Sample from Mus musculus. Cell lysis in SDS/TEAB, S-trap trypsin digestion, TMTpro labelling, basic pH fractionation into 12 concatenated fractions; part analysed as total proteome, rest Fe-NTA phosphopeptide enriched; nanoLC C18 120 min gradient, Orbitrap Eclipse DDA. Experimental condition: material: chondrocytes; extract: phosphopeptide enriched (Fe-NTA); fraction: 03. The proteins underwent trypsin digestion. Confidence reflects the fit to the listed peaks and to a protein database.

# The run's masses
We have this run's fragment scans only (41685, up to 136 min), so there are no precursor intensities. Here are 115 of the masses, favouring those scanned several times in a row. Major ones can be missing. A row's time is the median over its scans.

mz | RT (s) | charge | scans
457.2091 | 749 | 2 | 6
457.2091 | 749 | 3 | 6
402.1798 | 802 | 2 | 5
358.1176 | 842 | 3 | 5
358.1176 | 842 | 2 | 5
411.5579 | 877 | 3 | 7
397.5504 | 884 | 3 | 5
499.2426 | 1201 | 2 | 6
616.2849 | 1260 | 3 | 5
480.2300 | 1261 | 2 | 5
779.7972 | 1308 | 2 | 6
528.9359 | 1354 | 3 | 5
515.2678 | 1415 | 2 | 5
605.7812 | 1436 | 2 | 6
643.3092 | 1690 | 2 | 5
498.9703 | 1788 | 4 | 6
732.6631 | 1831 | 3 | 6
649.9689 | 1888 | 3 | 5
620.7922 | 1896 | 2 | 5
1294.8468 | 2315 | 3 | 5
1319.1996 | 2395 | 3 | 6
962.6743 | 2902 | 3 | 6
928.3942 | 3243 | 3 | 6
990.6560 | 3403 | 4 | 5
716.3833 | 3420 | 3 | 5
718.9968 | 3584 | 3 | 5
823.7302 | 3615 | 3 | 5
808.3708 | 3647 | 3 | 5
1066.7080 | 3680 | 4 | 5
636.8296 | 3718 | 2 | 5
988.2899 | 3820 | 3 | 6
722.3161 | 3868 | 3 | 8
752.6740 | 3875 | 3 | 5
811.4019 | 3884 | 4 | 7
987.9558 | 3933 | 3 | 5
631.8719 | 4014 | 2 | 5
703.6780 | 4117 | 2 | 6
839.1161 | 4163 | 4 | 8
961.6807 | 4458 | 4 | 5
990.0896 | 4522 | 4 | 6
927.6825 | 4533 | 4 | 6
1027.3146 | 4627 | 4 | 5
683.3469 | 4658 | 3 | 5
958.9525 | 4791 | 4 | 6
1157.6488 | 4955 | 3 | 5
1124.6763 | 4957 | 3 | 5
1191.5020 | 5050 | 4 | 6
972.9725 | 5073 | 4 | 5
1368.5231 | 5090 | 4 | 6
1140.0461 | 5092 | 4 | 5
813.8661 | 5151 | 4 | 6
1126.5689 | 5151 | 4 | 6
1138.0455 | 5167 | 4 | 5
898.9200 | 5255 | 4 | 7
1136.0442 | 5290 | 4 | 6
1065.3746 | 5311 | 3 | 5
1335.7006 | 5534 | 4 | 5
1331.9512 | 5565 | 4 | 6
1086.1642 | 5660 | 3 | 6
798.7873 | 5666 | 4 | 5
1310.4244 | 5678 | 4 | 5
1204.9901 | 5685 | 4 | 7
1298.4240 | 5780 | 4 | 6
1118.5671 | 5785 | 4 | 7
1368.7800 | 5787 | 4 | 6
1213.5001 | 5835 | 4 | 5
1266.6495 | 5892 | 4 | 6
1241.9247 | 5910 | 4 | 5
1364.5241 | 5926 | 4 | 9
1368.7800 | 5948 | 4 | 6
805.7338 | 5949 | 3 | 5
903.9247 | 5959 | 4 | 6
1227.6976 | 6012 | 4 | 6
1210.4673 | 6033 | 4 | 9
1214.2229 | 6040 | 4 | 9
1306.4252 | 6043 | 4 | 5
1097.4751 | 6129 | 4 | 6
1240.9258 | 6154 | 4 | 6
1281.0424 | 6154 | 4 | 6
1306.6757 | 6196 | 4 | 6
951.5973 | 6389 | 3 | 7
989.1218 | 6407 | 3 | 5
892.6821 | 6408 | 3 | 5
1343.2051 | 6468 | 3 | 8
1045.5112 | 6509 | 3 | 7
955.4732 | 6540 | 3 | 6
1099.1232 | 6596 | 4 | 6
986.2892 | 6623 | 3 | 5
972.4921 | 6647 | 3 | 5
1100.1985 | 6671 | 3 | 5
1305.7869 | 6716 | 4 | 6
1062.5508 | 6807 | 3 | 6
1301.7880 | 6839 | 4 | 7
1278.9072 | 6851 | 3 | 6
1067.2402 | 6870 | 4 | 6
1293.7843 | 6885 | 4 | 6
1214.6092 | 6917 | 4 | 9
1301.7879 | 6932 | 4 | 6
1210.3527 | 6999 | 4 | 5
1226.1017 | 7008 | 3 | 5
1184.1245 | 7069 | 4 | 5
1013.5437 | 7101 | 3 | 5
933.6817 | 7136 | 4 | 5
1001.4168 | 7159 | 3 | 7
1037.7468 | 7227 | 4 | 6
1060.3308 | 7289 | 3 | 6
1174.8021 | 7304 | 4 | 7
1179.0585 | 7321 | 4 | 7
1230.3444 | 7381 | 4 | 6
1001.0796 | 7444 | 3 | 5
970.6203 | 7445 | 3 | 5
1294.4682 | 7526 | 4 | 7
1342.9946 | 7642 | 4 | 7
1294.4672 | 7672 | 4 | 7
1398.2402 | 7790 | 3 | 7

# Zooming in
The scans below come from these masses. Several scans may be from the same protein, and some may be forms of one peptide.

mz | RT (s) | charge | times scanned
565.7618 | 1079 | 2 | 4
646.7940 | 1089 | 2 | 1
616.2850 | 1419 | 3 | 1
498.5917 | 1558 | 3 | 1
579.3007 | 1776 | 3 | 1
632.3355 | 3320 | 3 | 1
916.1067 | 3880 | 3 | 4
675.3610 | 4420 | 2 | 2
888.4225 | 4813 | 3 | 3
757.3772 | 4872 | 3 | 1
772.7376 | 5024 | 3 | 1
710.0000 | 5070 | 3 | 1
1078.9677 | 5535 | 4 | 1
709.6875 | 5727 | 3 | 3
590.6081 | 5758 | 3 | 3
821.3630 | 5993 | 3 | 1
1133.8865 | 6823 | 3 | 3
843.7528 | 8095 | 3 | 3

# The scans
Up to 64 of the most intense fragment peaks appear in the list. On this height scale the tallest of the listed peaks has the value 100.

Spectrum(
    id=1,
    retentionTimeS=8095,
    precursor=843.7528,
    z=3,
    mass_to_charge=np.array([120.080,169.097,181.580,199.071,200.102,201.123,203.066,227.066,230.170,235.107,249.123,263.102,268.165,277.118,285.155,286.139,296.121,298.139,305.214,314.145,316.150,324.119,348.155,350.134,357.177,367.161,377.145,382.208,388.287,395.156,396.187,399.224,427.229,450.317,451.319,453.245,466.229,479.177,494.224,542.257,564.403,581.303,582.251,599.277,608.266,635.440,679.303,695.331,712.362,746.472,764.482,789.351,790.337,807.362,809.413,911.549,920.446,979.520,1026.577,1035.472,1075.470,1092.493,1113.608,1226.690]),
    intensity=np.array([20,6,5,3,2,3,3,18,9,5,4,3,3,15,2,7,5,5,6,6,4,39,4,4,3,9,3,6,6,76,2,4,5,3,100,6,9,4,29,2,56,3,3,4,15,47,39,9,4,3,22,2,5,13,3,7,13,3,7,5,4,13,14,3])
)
Candidates:
- (+42.01)-S(+79.97)DPAVNAQLDGIISDFEALK(+304.21)	very strong, 99%
Protein: Isoform 3 of Septin-9 (Septin9, Q80UG5-3)
Assignments:
- 120.080: F immonium
- 169.097: PA internal
- 200.102: AQ internal
- 201.123: IS internal
- 203.066: SD internal
- 227.066: b2-H3PO4
- 235.107: DF-CO internal
- 249.123: FE-CO internal
- 263.102: DF internal
- 268.165: PAV internal
- 277.118: FE internal
- 285.155: AVN internal
- 286.139: LDG internal
- 298.139: ISD-H2O internal
- 305.214: whole tag
- 314.145: NAQ internal
- 316.150: ISD internal
- 324.119: b3-H3PO4
- 348.155: FEA internal
- 350.134: SDF internal
- 357.177: QLD internal
- 382.208: PAVN internal
- 395.156: b4-H3PO4
- 399.224: LDGI internal
- 427.229: NAQL internal
- 451.319: y1
- 453.245: PAVNA internal
- 479.177: SDFE internal
- 494.224: b5-H3PO4
- 564.403: y2
- 581.303: PAVNAQ internal
- 608.266: b6-H3PO4
- 635.440: y3
- 679.303: b7-H3PO4
- 746.472: y4-H2O
- 764.482: y4
- 807.362: b8-H3PO4
- 911.549: y5
- 920.446: b9-H3PO4
- 1026.577: y6
- 1035.472: b10-H3PO4
- 1092.493: b11-H3PO4
- 1113.608: y7
- 1226.690: y8

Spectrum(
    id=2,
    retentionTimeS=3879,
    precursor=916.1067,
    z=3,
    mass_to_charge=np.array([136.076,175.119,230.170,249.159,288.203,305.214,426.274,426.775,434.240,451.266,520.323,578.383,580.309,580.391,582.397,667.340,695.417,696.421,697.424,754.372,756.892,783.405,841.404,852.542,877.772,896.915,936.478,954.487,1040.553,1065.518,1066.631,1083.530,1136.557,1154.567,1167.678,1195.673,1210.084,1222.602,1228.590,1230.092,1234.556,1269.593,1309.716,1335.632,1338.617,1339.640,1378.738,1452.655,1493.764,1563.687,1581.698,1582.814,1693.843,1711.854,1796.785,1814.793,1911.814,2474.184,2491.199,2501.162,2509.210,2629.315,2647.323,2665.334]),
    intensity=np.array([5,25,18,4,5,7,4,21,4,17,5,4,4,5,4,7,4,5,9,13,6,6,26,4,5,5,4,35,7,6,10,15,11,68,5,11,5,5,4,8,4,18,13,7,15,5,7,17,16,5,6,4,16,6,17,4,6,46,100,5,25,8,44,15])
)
Candidates:
- (+304.21)-K(+304.21)DSQENS(+79.97)DAELSSSEYIR	very strong, 99%
Protein: Chromosome alignment-maintaining phosphoprotein 1 (Champ1, Q8K327)
Assignments:
- 136.076: Y immonium
- 175.119: y1
- 288.203: y2
- 305.214: whole tag
- 426.775: b2^2
- 434.240: y3-NH3
- 451.266: y3
- 580.309: y4
- 667.340: y5
- 754.372: y6
- 783.405: b9-H3PO4^2
- 841.404: y7
- 852.542: b2
- 896.915: b10^2
- 936.478: y8-H2O
- 954.487: y8
- 1065.518: y9-H2O
- 1083.530: y9
- 1136.557: y10-H2O
- 1154.567: y10
- 1269.593: y11
- 1338.617: y12-H3PO4
- 1452.655: y13-H3PO4
- 1581.698: y14-H3PO4
- 1796.785: y16-H3PO4
- 1911.814: y17-H3PO4

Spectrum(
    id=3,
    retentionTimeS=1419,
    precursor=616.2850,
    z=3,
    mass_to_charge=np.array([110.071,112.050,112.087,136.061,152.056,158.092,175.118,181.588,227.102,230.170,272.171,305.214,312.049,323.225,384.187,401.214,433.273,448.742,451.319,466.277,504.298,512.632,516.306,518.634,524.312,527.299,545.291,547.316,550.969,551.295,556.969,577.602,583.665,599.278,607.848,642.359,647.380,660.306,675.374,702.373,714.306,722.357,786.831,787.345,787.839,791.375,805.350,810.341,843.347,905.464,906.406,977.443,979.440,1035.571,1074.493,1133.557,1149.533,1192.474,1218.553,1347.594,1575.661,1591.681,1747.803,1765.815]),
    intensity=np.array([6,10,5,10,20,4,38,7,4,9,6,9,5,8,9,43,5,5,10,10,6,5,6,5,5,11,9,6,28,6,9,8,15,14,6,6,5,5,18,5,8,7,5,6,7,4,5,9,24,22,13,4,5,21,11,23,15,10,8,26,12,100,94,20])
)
Candidates:
- (+304.21)-QGGQPADS(+79.97)PSHPER	very strong, 98%
Protein: Zinc finger protein 469 (Zfp469, A0A571BEL3)
Assignments:
- 110.071: H immonium
- 112.087: R-NH3 immonium
- 158.092: y1-NH3
- 175.118: y1
- 305.214: whole tag
- 384.187: y3-NH3
- 401.214: y3
- 433.273: b1
- 547.316: b3
- 647.380: a4
- 675.374: b4
- 722.357: y6
- 791.375: y7-H3PO4
- 906.406: y8-H3PO4
- 977.443: y9-H3PO4
- 1074.493: y10-H3PO4

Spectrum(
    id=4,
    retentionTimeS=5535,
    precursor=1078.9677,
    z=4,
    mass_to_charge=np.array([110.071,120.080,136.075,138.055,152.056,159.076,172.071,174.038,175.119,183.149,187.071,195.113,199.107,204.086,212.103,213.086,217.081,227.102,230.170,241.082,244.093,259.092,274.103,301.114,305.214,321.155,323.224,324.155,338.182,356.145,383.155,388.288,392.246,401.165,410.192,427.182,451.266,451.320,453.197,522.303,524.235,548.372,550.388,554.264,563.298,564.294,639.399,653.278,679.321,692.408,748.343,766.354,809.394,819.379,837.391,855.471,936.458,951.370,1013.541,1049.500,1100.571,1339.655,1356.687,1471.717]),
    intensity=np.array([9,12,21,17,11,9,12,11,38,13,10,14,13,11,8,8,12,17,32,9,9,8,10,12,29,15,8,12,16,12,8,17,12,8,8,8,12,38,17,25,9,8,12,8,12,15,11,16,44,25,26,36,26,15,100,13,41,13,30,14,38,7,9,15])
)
Candidates:
- (+304.21)-SGDDSAVNGEVDVPPEEAES(+79.97)GGDEDDQQSGTYGIALYR	strong, 90%
Protein: Dynamin-binding protein (Dnmbp, Q6TXD4)
Assignments:
- 136.075: Y immonium
- 159.076: SA internal
- 172.071: NG internal
- 175.119: y1
- 187.071: GE internal
- 195.113: PP internal
- 199.107: PE-CO internal
- 227.102: PE internal
- 241.082: EE-H2O internal
- 244.093: DQ internal
- 259.092: EE internal
- 274.103: DSA internal
- 301.114: NGE internal
- 305.214: whole tag
- 321.155: y2-NH3
- 324.155: PPE internal
- 338.182: y2
- 356.145: PEE internal
- 392.246: b1
- 401.165: GEVD internal
- 427.182: PEEA internal
- 451.266: y3
- 453.197: PPEE internal
- 522.303: y4
- 524.235: PPEEA internal
- 564.294: b3
- 653.278: PPEEAE internal
- 679.321: b4
- 692.408: y6
- 748.343: b5-H2O
- 766.354: b5
- 809.394: a6
- 819.379: b6-H2O
- 837.391: b6
- 855.471: y7
- 936.458: b7
- 1013.541: y9
- 1100.571: y10
- 1339.655: y12-NH3
- 1356.687: y12
- 1471.717: y13

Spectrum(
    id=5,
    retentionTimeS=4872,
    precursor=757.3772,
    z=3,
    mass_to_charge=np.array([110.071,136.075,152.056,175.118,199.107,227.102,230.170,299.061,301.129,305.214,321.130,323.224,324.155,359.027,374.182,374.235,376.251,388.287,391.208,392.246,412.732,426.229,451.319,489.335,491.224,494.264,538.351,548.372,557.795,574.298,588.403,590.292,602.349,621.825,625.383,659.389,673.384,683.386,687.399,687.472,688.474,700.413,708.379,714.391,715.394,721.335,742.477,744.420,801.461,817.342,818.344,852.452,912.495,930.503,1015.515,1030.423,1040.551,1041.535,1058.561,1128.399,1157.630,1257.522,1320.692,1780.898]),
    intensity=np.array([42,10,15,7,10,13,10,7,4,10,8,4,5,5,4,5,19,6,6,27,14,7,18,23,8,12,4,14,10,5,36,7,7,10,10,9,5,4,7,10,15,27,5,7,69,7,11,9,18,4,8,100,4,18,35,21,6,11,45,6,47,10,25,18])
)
Candidates:
- (+304.21)-SPPEHYVQETPLVFS(+79.97)R	strong, 95%
Protein: Adenomatous polyposis coli protein (Apc, Q61315)
Assignments:
- 110.071: H immonium
- 136.075: Y immonium
- 175.118: y1
- 199.107: TP internal
- 227.102: PE internal
- 301.129: HY internal
- 305.214: whole tag
- 324.155: PPE internal
- 391.208: y3-H3PO4
- 392.246: b1
- 557.795: b7^2
- 621.825: b8^2
- 687.399: a4
- 700.413: y6-H3PO4
- 715.394: b4
- 801.461: y7-H3PO4
- 852.452: b5
- 930.503: y8-H3PO4
- 1015.515: b6
- 1058.561: y9-H3PO4
- 1157.630: y10-H3PO4
- 1320.692: y11-H3PO4
- 1780.898: y15-H3PO4

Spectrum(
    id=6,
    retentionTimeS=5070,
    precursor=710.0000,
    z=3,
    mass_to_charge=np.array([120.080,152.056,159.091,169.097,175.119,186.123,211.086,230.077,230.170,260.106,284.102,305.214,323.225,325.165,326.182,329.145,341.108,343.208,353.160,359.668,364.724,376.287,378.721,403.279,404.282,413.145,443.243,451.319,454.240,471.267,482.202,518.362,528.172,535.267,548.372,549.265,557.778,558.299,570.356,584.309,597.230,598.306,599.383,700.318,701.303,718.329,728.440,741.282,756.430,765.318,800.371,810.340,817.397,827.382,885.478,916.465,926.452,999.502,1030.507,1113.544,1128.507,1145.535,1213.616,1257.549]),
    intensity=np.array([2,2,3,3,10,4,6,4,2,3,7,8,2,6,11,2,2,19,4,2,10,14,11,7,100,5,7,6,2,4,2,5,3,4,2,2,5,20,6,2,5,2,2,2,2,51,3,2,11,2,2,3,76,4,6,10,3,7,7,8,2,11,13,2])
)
Candidates:
- (+304.21)-VPS(+79.97)WEDNVVC(+57.02)SQPAR	very strong, 99%
Protein: Tax1-binding protein 1 homolog (Tax1bp1, Q3UKC1)
Assignments:
- 159.091: W immonium
- 169.097: PA internal
- 175.119: y1
- 230.077: DN internal
- 260.106: VC(+57.02) internal
- 305.214: whole tag
- 326.182: y3-NH3
- 329.145: DNV internal
- 343.208: y3
- 359.668: y6^2
- 376.287: a1
- 404.282: b1
- 454.240: y4-NH3
- 471.267: y4
- 558.299: y5
- 570.356: b3-H3PO4
- 700.318: y6-H2O
- 701.303: y6-NH3
- 718.329: y6
- 756.430: b4-H3PO4
- 800.371: y7-NH3
- 817.397: y7
- 885.478: b5-H3PO4
- 916.465: y8
- 1030.507: y9
- 1128.507: y10-NH3
- 1145.535: y10
- 1213.616: b8-H3PO4
- 1257.549: y11-NH3

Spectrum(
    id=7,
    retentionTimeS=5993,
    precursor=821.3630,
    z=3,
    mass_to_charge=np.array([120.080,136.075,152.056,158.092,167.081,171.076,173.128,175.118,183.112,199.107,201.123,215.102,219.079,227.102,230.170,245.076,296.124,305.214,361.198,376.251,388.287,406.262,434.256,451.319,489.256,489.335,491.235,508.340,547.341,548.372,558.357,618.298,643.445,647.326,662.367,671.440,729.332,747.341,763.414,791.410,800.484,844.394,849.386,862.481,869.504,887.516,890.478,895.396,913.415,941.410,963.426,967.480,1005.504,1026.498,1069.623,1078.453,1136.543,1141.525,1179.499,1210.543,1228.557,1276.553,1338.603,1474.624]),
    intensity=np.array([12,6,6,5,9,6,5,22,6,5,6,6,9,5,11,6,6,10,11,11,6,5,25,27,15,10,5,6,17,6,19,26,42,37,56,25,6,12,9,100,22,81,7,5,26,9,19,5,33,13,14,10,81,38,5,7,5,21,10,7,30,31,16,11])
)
Candidates:
- (+304.21)-ELDEVDMSDLS(+79.97)PEEQWR	very strong, 99%
Protein: E3 ubiquitin ligase Rnf121 (Rnf121, Q8R1Z9)
Assignments:
- 158.092: y1-NH3
- 175.118: y1
- 199.107: PE-CO internal
- 215.102: VD internal
- 219.079: MS internal
- 227.102: PE internal
- 245.076: DE internal
- 305.214: whole tag
- 361.198: y2
- 406.262: a1
- 434.256: b1
- 489.256: y3
- 547.341: b2
- 618.298: y4
- 662.367: b3
- 729.332: y5-H2O
- 747.341: y5
- 763.414: a4
- 791.410: b4
- 844.394: y6
- 862.481: a5
- 890.478: b5
- 913.415: y7-H3PO4
- 1005.504: b6
- 1026.498: y8-H3PO4
- 1136.543: b7
- 1141.525: y9-H3PO4
- 1228.557: y10-H3PO4
- 1338.603: b9
- 1474.624: y12-H3PO4

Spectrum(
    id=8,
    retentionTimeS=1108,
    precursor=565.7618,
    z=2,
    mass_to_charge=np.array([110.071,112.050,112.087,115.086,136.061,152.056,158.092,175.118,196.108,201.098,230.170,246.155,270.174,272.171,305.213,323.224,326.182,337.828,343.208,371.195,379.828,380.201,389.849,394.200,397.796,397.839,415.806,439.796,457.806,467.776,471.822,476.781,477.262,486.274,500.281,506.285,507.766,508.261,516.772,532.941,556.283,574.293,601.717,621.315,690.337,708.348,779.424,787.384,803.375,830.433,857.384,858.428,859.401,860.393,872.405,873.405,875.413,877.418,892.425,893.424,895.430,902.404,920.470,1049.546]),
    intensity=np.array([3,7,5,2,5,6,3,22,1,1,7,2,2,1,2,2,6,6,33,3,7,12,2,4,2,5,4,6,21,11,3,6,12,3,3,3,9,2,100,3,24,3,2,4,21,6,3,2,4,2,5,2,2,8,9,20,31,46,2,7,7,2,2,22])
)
Candidates:
- (+304.21)-GDSGS(+79.97)PAR	very strong, 98%
Protein: 5' exonuclease Apollo (Dclre1b, Q8C7W7)
Assignments:
- 112.087: R-NH3 immonium
- 158.092: y1-NH3
- 175.118: y1
- 246.155: y2
- 305.213: whole tag
- 326.182: y3-NH3
- 343.208: y3
- 477.262: b2
- 516.772: precursor-H3PO4^2
- 556.283: y6-H3PO4
- 621.315: b4
- 690.337: b5-H3PO4
- 787.384: b6-H3PO4
- 858.428: b7-H3PO4

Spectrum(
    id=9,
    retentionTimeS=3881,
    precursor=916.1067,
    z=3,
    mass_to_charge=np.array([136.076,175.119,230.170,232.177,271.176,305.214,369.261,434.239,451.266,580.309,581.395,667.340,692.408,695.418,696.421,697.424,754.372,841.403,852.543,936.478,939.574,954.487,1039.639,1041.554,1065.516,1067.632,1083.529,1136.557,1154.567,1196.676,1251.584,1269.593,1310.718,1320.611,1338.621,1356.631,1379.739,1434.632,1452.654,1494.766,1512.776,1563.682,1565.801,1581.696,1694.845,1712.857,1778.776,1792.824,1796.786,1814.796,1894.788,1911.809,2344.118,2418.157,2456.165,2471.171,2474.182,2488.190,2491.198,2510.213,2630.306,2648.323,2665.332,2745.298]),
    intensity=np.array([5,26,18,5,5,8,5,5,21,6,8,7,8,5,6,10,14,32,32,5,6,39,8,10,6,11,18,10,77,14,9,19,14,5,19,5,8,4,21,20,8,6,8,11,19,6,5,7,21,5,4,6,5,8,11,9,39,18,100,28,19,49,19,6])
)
The same precursor as scan 2 and at about the same time. Recurring here: scan 2's y4, y5, y6, y7, y8, y9, y10 and y11.
Candidates:
- (+304.21)-K(+304.21)DSQENS(+79.97)DAELSSSEYIR	very strong, 99%
Protein: Chromosome alignment-maintaining phosphoprotein 1 (Champ1, Q8K327)
Assignments:
- 136.076: Y immonium
- 175.119: y1
- 271.176: y2-NH3
- 305.214: whole tag
- 369.261: b1^2
- 434.239: y3-NH3
- 451.266: y3
- 580.309: y4
- 667.340: y5
- 754.372: y6
- 841.403: y7
- 852.543: b2
- 936.478: y8-H2O
- 939.574: b3
- 954.487: y8
- 1039.639: a4
- 1065.516: y9-H2O
- 1067.632: b4
- 1083.529: y9
- 1136.557: y10-H2O
- 1154.567: y10
- 1196.676: b5
- 1251.584: y11-H2O
- 1269.593: y11
- 1310.718: b6
- 1338.621: y12-H3PO4
- 1379.739: b7-H3PO4
- 1452.654: y13-H3PO4
- 1494.766: b8-H3PO4
- 1565.801: b9-H3PO4
- 1581.696: y14-H3PO4
- 1694.845: b10-H3PO4
- 1792.824: b10
- 1796.786: y16-H3PO4
- 1911.809: y17-H3PO4

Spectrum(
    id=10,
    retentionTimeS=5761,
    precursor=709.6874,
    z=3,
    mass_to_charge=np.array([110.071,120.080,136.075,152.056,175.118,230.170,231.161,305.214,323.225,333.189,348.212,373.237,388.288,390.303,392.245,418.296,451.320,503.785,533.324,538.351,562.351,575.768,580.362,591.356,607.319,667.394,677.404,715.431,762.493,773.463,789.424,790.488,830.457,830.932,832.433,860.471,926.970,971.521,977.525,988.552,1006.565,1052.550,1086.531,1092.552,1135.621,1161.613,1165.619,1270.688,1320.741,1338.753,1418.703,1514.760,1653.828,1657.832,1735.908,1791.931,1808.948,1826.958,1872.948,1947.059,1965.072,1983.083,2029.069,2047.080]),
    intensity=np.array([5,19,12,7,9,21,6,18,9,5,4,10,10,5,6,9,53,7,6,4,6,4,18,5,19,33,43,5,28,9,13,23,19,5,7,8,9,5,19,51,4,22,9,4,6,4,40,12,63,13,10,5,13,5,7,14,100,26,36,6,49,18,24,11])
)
Candidates:
- (+304.21)-RFS(+79.97)IM(+15.99)DFYSEK(+304.21)	very strong, 99%
Protein: Dynamin-binding protein (Dnmbp, Q6TXD4)
Assignments:
- 120.080: F immonium
- 136.075: Y immonium
- 231.161: b1^2
- 305.214: whole tag
- 451.320: y1
- 562.351: y2-H2O
- 575.768: b6^2
- 580.362: y2
- 591.356: b2-NH3
- 667.394: y3
- 677.404: b3-H3PO4
- 790.488: b4-H3PO4
- 830.457: y4
- 977.525: y5
- 1052.550: b6-H3PO4
- 1086.531: b6-CH4SO
- 1092.552: y6

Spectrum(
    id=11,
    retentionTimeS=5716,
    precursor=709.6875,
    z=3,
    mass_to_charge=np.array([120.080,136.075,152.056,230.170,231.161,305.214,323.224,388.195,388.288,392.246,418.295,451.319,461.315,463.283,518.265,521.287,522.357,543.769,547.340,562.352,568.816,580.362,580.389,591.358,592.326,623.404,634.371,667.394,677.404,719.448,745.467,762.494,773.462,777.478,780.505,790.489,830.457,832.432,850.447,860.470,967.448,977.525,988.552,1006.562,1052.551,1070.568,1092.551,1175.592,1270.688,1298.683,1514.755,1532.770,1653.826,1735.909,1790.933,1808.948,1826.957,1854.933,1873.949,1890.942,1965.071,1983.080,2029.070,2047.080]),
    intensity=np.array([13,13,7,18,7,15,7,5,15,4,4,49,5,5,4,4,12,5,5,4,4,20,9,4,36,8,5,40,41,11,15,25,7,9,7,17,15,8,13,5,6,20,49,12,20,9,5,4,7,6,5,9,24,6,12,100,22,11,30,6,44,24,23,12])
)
The same precursor as scan 10. Shared peaks include that scan's b1^2, y1, y2, y3, y4, y5 and y6.
Candidates:
- (+304.21)-RFS(+79.97)IM(+15.99)DFYSEK(+304.21)	very strong, 99%
Protein: Dynamin-binding protein (Dnmbp, Q6TXD4)
Assignments:
- 120.080: F immonium
- 136.075: Y immonium
- 231.161: b1^2
- 305.214: whole tag
- 388.195: b3^2
- 451.319: y1
- 461.315: b1
- 562.352: y2-H2O
- 580.362: y2
- 580.389: a2
- 591.358: b2-NH3
- 667.394: y3
- 677.404: b3-H3PO4
- 790.489: b4-H3PO4
- 830.457: y4
- 977.525: y5
- 1052.551: b6-H3PO4
- 1092.551: y6
- 1175.592: y7-CH4SO

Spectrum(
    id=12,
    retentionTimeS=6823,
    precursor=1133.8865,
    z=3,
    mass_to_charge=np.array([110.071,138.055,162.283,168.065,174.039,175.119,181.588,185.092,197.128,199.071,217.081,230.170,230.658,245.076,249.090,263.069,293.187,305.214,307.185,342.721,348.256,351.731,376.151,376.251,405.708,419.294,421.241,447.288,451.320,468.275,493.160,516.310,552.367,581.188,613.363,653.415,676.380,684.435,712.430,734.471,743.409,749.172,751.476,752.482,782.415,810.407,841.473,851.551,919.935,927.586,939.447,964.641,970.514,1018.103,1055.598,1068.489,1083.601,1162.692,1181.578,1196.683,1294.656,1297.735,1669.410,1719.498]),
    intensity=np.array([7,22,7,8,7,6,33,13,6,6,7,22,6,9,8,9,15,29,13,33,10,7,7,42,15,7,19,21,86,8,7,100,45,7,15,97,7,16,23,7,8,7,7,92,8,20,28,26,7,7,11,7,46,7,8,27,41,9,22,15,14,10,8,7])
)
Candidates:
- (+304.21)-AAS(+79.97)PVEELLTM(+15.99)EDEGNSDM(+15.99)LVVTTK(+304.21)	very strong, 99%
Protein: Tax1-binding protein 1 homolog (Tax1bp1, Q3UKC1)
Assignments:
- 197.128: PV internal
- 217.081: ED-CO internal
- 245.076: ED internal
- 249.090: TM(+15.99) internal
- 263.069: DM(+15.99) internal
- 305.214: whole tag
- 348.256: a1
- 376.151: DM(+15.99)L internal
- 376.251: b1
- 419.294: a2
- 447.288: b2
- 451.320: y1
- 493.160: TM(+15.99)ED internal
- 516.310: b3-H3PO4
- 552.367: y2
- 613.363: b4-H3PO4
- 653.415: y3
- 712.430: b5-H3PO4
- 734.471: y4-H2O
- 752.482: y4
- 782.415: a5
- 810.407: b5
- 841.473: b6-H3PO4
- 851.551: y5
- 939.447: b6
- 964.641: y6
- 970.514: b7-H3PO4
- 1068.489: b7
- 1083.601: b8-H3PO4
- 1162.692: y8-CH4SO
- 1181.578: b8
- 1196.683: b9-H3PO4
- 1294.656: b9
- 1297.735: b10-H3PO4

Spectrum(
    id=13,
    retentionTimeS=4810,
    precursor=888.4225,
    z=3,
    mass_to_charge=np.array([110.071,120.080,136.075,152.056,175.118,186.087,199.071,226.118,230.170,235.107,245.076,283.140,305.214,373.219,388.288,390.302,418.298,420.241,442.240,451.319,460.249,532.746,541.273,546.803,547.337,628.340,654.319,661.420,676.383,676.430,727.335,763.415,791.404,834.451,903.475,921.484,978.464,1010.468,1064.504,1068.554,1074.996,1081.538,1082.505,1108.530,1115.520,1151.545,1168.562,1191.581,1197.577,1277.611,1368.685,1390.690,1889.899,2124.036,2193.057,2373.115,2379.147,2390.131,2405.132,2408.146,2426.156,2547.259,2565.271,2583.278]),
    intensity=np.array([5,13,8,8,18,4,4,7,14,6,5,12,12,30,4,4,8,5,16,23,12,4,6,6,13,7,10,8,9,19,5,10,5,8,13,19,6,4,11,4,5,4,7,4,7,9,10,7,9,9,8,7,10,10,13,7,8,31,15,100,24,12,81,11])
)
Candidates:
- (+304.21)-LEESASFESLSPSSRPDS(+79.97)PTR	strong, 95%
Protein: Adenomatous polyposis coli protein (Apc, Q61315)
Assignments:
- 120.080: F immonium
- 175.118: y1
- 305.214: whole tag
- 373.219: y3
- 390.302: a1
- 418.298: b1
- 442.240: y4-H3PO4
- 541.273: y10-H3PO4^2
- 547.337: b2
- 654.319: y6-H3PO4
- 676.383: b3
- 763.415: b4
- 834.451: b5
- 903.475: b6-H2O
- 921.484: b6
- 1068.554: b7
- 1081.538: y10-H3PO4
- 1168.562: y11-H3PO4
- 1368.685: y13-H3PO4
- 1889.899: y18-H3PO4
- 2124.036: b17
- 2193.057: b18-H3PO4

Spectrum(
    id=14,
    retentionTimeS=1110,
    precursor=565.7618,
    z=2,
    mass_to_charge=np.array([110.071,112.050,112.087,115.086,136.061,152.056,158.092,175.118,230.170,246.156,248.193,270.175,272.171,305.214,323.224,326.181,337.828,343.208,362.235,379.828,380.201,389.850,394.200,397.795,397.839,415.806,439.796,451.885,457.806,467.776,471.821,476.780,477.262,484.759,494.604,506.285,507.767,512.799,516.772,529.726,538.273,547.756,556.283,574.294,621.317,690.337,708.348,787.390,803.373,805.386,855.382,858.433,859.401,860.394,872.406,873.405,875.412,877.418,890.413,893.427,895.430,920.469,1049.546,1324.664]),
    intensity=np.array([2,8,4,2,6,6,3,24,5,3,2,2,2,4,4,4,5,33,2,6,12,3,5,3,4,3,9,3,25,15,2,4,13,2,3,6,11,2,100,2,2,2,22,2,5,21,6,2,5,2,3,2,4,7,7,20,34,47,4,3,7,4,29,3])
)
The same precursor as scan 8 and at about the same time. Shared peaks include that scan's b2, b4, y1, y2 and y3.
Candidates:
- (+304.21)-GDSGS(+79.97)PAR	very strong, 98%
Protein: 5' exonuclease Apollo (Dclre1b, Q8C7W7)
Assignments:
- 112.087: R-NH3 immonium
- 158.092: y1-NH3
- 175.118: y1
- 246.156: y2
- 305.214: whole tag
- 326.181: y3-NH3
- 343.208: y3
- 362.235: b1
- 477.262: b2
- 516.772: precursor-H3PO4^2
- 556.283: y6-H3PO4
- 621.317: b4
- 690.337: b5-H3PO4
- 787.390: b6-H3PO4
- 858.433: b7-H3PO4

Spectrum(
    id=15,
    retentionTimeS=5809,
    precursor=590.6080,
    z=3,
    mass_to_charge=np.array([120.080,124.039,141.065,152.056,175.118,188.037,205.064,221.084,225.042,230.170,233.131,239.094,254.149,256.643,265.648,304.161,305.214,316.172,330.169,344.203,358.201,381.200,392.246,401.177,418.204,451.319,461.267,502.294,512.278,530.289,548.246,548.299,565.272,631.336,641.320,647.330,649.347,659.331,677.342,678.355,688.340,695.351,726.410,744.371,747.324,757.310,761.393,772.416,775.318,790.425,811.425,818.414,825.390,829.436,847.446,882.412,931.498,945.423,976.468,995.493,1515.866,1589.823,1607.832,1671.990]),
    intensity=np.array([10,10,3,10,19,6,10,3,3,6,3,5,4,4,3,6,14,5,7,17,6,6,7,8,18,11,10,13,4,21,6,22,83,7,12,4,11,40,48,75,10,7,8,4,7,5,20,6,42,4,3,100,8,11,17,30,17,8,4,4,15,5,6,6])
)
Candidates:
- (+304.21)-SS(+79.97)SELGM(+15.99)IFNER	strong, 90%
- (+304.21)-SSS(+79.97)ELGM(+15.99)IFNER	very weak, 10%
Protein: Polypeptide N-acetylgalactosaminyltransferase 11 (Galnt11, Q921L8)
Assignments (top candidate):
- 120.080: F immonium
- 175.118: y1
- 205.064: GM(+15.99) internal
- 304.161: y2
- 305.214: whole tag
- 392.246: b1
- 401.177: y3-NH3
- 418.204: y3
- 461.267: b2-H3PO4
- 548.246: y4-NH3
- 548.299: b3-H3PO4
- 565.272: y4
- 677.342: b4-H3PO4
- 678.355: y5
- 747.324: a4
- 757.310: b4-H2O
- 761.393: y6-CH4SO
- 775.318: b4
- 790.425: b5-H3PO4
- 818.414: y7-CH4SO
- 825.390: y6
- 847.446: b6-H3PO4
- 882.412: y7
- 931.498: y8-CH4SO
- 945.423: b6
- 995.493: y8

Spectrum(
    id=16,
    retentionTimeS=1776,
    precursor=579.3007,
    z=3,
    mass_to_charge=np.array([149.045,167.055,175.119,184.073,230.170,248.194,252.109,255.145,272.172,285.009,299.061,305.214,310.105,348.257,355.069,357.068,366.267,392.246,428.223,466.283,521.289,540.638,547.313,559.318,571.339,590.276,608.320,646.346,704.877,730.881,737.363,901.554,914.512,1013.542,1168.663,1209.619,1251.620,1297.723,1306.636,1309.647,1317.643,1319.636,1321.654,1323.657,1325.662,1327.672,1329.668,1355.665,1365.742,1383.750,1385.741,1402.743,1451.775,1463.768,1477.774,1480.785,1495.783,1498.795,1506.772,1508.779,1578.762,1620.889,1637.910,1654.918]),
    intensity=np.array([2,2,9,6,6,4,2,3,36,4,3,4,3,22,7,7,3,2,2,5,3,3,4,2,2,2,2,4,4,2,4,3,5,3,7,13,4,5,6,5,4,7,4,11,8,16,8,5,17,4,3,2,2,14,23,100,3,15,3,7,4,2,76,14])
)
Candidates:
- (+304.21)-SESEK(+304.21)QS(+79.97)PR	strong, 90%
Protein: Adenomatous polyposis coli protein (Apc, Q61315)
Assignments:
- 175.119: y1
- 255.145: y2-NH3
- 272.172: y2
- 305.214: whole tag
- 392.246: b1
- 521.289: b2
- 559.318: y7-H3PO4^2
- 608.320: b3
- 737.363: b4
- 901.554: y5-H3PO4
- 1297.723: b6

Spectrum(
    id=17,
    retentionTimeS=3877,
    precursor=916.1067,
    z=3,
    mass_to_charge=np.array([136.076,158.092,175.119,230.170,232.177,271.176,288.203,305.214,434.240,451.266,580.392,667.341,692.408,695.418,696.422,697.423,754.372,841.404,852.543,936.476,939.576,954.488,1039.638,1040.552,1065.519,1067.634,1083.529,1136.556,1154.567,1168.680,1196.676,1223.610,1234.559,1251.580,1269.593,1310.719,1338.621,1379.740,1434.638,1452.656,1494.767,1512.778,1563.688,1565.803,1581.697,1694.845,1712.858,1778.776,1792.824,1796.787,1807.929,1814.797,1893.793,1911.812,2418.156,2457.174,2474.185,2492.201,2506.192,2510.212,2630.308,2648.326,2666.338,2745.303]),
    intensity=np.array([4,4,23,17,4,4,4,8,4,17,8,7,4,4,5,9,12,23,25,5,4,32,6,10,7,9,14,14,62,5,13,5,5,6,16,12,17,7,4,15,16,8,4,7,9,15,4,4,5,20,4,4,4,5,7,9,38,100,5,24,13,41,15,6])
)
Same precursor as scan 2 and at about the same time. Shared peaks include scan 2's y3, y5, y6, y7, y8, y9, y10 and y11.
Candidates:
- (+304.21)-K(+304.21)DSQENS(+79.97)DAELSSSEYIR	very strong, 99%
Protein: Chromosome alignment-maintaining phosphoprotein 1 (Champ1, Q8K327)
Assignments:
- 136.076: Y immonium
- 158.092: y1-NH3
- 175.119: y1
- 271.176: y2-NH3
- 288.203: y2
- 305.214: whole tag
- 434.240: y3-NH3
- 451.266: y3
- 667.341: y5
- 754.372: y6
- 841.404: y7
- 852.543: b2
- 936.476: y8-H2O
- 939.576: b3
- 954.488: y8
- 1039.638: a4
- 1065.519: y9-H2O
- 1067.634: b4
- 1083.529: y9
- 1136.556: y10-H2O
- 1154.567: y10
- 1168.680: a5
- 1196.676: b5
- 1251.580: y11-H2O
- 1269.593: y11
- 1310.719: b6
- 1338.621: y12-H3PO4
- 1379.740: b7-H3PO4
- 1452.656: y13-H3PO4
- 1494.767: b8-H3PO4
- 1565.803: b9-H3PO4
- 1581.697: y14-H3PO4
- 1694.845: b10-H3PO4
- 1792.824: b10
- 1796.787: y16-H3PO4
- 1807.929: b11-H3PO4
- 1911.812: y17-H3PO4

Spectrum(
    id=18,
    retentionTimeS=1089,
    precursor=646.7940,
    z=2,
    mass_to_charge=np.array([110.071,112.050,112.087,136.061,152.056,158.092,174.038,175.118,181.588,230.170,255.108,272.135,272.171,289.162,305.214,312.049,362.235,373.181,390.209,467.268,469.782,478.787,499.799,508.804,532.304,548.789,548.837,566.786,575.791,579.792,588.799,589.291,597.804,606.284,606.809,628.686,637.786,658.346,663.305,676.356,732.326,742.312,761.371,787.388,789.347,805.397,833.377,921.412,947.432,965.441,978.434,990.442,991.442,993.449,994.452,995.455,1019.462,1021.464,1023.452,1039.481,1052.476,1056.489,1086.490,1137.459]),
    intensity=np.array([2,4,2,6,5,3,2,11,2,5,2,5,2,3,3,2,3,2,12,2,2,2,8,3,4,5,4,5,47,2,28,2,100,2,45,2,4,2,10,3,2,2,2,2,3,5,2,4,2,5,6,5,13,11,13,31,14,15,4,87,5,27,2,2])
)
Candidates:
- (+304.21)-GTS(+79.97)GSETNR	very strong, 98%
Protein: Adenomatous polyposis coli protein (Apc, Q61315)
Assignments:
- 112.087: R-NH3 immonium
- 158.092: y1-NH3
- 175.118: y1
- 272.135: y2-NH3
- 289.162: y2
- 305.214: whole tag
- 362.235: b1
- 373.181: y3-NH3
- 390.209: y3
- 532.304: b3-H3PO4
- 597.804: precursor-H3PO4^2
- 606.284: y5
- 637.786: precursor-H2O^2
- 663.305: y6
- 676.356: b5-H3PO4
- 732.326: y7-H3PO4
- 805.397: b6-H3PO4
- 833.377: y8-H3PO4

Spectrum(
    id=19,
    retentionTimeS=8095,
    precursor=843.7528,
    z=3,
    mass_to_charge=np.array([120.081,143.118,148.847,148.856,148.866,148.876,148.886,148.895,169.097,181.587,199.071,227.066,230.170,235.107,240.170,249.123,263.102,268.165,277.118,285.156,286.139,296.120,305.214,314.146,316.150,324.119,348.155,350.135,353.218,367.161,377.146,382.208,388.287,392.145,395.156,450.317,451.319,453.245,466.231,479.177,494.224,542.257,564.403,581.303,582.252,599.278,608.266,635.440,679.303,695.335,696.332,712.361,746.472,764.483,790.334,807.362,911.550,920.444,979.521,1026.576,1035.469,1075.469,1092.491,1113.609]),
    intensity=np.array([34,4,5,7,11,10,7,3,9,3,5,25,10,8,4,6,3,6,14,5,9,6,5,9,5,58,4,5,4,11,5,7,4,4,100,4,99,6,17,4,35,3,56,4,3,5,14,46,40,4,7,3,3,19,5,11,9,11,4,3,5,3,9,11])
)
The same precursor as scan 1 and at about the same time. Recurring here: scan 1's y1, y2, y3, y4, y5, y6 and y7.
Candidates:
- (+42.01)-S(+79.97)DPAVNAQLDGIISDFEALK(+304.21)	very strong, 99%
Protein: Isoform 3 of Septin-9 (Septin9, Q80UG5-3)
Assignments:
- 120.081: F immonium
- 169.097: PA internal
- 227.066: b2-H3PO4
- 235.107: DF-CO internal
- 249.123: FE-CO internal
- 263.102: DF internal
- 268.165: PAV internal
- 277.118: FE internal
- 285.156: AVN internal
- 286.139: LDG internal
- 305.214: whole tag
- 314.146: NAQ internal
- 316.150: ISD internal
- 324.119: b3-H3PO4
- 348.155: FEA internal
- 350.135: SDF internal
- 382.208: PAVN internal
- 392.145: DFE internal
- 395.156: b4-H3PO4
- 451.319: y1
- 453.245: PAVNA internal
- 479.177: SDFE internal
- 494.224: b5-H3PO4
- 564.403: y2
- 581.303: PAVNAQ internal
- 608.266: b6-H3PO4
- 635.440: y3
- 679.303: b7-H3PO4
- 746.472: y4-H2O
- 764.483: y4
- 807.362: b8-H3PO4
- 911.550: y5
- 920.444: b9-H3PO4
- 1026.576: y6
- 1035.469: b10-H3PO4
- 1092.491: b11-H3PO4
- 1113.609: y7

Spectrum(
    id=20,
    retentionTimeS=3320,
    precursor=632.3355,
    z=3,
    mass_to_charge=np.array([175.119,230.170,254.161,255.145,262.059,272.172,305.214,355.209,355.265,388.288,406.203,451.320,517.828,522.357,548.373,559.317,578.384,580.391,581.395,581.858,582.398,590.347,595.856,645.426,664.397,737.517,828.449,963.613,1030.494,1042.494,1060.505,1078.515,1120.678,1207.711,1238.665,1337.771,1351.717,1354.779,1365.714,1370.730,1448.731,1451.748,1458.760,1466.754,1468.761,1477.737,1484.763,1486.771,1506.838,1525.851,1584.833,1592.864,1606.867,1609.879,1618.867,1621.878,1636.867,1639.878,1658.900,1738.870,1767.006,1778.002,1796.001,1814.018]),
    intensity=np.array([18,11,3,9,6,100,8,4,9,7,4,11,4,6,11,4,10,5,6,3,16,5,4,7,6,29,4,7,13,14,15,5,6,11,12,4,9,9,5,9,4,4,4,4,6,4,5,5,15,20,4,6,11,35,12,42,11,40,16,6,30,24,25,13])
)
Candidates:
- (+304.21)-K(+304.21)PEASSFST(+79.97)PR	weak, 60%
- (+304.21)-K(+304.21)PEASS(+79.97)FSTPR	very weak, 15%
- (+304.21)-K(+304.21)PEAS(+79.97)SFSTPR	very weak, 15%
Protein: Ribosomal L1 domain-containing protein 1 (Rsl1d1, Q8BVY0)
Assignments (top candidate):
- 175.119: y1
- 254.161: y2-H2O
- 255.145: y2-NH3
- 272.172: y2
- 305.214: whole tag
- 355.209: y3-H3PO4
- 517.828: b4^2
- 595.856: b6-H2O^2
- 737.517: b1
- 963.613: b3
- 1060.505: y10-H3PO4
- 1337.771: b7-H2O
- 1525.851: b9-H3PO4

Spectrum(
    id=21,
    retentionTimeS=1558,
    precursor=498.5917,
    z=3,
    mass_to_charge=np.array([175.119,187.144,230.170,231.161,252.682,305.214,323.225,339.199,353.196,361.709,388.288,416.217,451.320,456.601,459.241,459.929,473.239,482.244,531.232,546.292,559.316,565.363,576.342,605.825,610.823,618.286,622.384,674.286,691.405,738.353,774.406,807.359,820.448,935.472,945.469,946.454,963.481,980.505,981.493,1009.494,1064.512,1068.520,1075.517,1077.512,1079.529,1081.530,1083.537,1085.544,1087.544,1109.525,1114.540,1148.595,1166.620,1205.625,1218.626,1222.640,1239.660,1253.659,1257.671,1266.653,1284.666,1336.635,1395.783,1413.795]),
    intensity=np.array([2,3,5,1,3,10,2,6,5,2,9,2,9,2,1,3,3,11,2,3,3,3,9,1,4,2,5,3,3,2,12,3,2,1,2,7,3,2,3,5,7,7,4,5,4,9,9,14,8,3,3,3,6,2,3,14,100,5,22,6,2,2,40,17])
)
Candidates:
- (+304.21)-RDES(+79.97)GNK(+304.21)	strong, 90%
Protein: ADP-ribose pyrophosphatase, mitochondrial (Nudt9, Q8BVU5)
Assignments:
- 231.161: b1^2
- 305.214: whole tag
- 353.196: b3^2
- 416.217: b5-H3PO4^2
- 451.320: y1
- 473.239: b6-H3PO4^2
- 559.316: b2-NH3
- 565.363: y2
- 576.342: b2
- 622.384: y3
- 691.405: y4-H3PO4
- 774.406: b4-H3PO4
- 820.448: y5-H3PO4
- 935.472: y6-H3PO4
- 945.469: b6-H3PO4

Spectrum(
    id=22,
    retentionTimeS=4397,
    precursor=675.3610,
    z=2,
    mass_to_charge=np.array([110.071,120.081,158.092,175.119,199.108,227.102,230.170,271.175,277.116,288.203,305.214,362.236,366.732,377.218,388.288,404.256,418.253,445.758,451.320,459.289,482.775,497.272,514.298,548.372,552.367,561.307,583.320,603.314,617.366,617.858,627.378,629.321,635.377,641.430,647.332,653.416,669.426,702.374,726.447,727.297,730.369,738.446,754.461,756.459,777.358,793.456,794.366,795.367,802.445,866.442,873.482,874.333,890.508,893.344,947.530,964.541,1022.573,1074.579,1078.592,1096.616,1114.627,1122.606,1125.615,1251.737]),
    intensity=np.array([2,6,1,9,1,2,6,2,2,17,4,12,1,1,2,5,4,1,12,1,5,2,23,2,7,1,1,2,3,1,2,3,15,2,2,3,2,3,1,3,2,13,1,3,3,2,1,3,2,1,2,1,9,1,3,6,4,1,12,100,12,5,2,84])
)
Candidates:
- (+304.21)-GPPLS(+79.97)PEIR	very strong, 99%
Protein: Chromosome alignment-maintaining phosphoprotein 1 (Champ1, Q8K327)
Assignments:
- 158.092: y1-NH3
- 175.119: y1
- 271.175: y2-NH3
- 288.203: y2
- 305.214: whole tag
- 362.236: b1
- 445.758: y8-H3PO4^2
- 459.289: b2
- 497.272: y4-NH3
- 514.298: y4
- 583.320: y5-H3PO4
- 641.430: a4
- 669.426: b4
- 738.446: b5-H3PO4
- 777.358: y6-NH3
- 793.456: y7-H3PO4
- 890.508: y8-H3PO4
- 964.541: b7-H3PO4

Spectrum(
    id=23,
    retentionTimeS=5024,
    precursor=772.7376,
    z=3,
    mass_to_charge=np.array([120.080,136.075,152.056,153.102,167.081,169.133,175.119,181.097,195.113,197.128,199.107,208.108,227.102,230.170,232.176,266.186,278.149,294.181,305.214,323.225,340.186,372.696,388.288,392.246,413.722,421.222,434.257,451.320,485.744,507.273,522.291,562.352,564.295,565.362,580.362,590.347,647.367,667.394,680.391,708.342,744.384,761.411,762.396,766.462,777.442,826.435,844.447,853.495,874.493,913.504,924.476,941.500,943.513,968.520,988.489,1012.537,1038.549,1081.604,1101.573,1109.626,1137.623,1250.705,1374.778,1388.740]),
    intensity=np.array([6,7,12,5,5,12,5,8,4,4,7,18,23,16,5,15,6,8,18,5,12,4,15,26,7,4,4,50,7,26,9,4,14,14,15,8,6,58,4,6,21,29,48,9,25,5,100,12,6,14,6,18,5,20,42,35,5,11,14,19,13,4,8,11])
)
Candidates:
- (+304.21)-SPTGNT(+79.97)PPVIDSVSEK(+304.21)	very strong, 99%
Protein: Adenomatous polyposis coli protein (Apc, Q61315)
Assignments:
- 169.133: PV-CO internal
- 181.097: PT-H2O internal
- 195.113: PP internal
- 197.128: PV internal
- 199.107: PT internal
- 294.181: PPV internal
- 305.214: whole tag
- 392.246: b1
- 451.320: y1
- 522.291: PPVID internal
- 562.352: a3
- 580.362: y2
- 590.347: b3
- 647.367: b4
- 667.394: y3
- 744.384: b5-NH3
- 761.411: b5
- 766.462: y4
- 844.447: b6-H3PO4
- 853.495: y5
- 941.500: b7-H3PO4
- 968.520: y6
- 1038.549: b8-H3PO4
- 1081.604: y7
- 1137.623: b9-H3PO4
- 1250.705: b10-H3PO4
- 1374.778: y10

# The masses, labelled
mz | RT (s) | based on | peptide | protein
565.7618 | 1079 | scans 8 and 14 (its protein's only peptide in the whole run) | (+304.21)-GDSGS(+79.97)PAR | Dclre1b (rests on one peptide)
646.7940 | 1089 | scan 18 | (+304.21)-GTS(+79.97)GSETNR | Apc
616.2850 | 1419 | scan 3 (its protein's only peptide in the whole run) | (+304.21)-QGGQPADS(+79.97)PSHPER | Zfp469 (rests on one peptide)
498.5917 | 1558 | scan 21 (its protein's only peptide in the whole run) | (+304.21)-RDES(+79.97)GNK(+304.21) | Nudt9 (rests on one peptide)
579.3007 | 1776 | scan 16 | (+304.21)-SESEK(+304.21)QS(+79.97)PR | Apc
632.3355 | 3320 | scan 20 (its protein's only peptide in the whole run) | (+304.21)-K(+304.21)PEASSFST(+79.97)PR (site uncertain) | Rsl1d1 (rests on one peptide)
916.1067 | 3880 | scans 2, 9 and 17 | (+304.21)-K(+304.21)DSQENS(+79.97)DAELSSSEYIR | Champ1
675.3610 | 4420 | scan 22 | (+304.21)-GPPLS(+79.97)PEIR | Champ1
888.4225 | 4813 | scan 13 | (+304.21)-LEESASFESLSPSSRPDS(+79.97)PTR | Apc
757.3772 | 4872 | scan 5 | (+304.21)-SPPEHYVQETPLVFS(+79.97)R | Apc
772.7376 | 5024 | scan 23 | (+304.21)-SPTGNT(+79.97)PPVIDSVSEK(+304.21) | Apc
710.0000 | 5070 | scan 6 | (+304.21)-VPS(+79.97)WEDNVVC(+57.02)SQPAR | Tax1bp1
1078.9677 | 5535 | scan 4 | (+304.21)-SGDDSAVNGEVDVPPEEAES(+79.97)GGDEDDQQSGTYGIALYR | Dnmbp
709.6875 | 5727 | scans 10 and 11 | (+304.21)-RFS(+79.97)IM(+15.99)DFYSEK(+304.21) | Dnmbp
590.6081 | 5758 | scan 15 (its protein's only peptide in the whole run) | (+304.21)-SS(+79.97)SELGM(+15.99)IFNER (site uncertain) | Galnt11 (rests on one peptide)
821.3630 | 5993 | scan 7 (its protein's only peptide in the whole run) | (+304.21)-ELDEVDMSDLS(+79.97)PEEQWR | Rnf121 (rests on one peptide)
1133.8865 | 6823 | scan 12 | (+304.21)-AAS(+79.97)PVEELLTM(+15.99)EDEGNSDM(+15.99)LVVTTK(+304.21) | Tax1bp1
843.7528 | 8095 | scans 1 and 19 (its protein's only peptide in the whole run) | (+42.01)-S(+79.97)DPAVNAQLDGIISDFEALK(+304.21) | Septin9 (rests on one peptide)

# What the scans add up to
- Scans 2, 9, 17 and 22: 2 peptides of Chromosome alignment-maintaining phosphoprotein 1 (Champ1, Q8K327). These scans cover residues 412-420 and 611-628 of its 802 residues.
- Scans 4, 10 and 11: 2 peptides of Dynamin-binding protein (Dnmbp, Q6TXD4). These scans cover residues 217-254 and 575-585 of its 1580 residues.
- Scans 5, 13, 16, 18 and 23: 5 peptides of Adenomatous polyposis coli protein (Apc, Q61315). These scans cover residues 1104-1112, 1370-1385, 2057-2065, 2456-2476 and 2674-2689 of its 2845 residues.
- Scans 6 and 12: 2 peptides of Tax1-binding protein 1 homolog (Tax1bp1, Q3UKC1). These scans cover residues 122-146 and 691-705 of its 814 residues.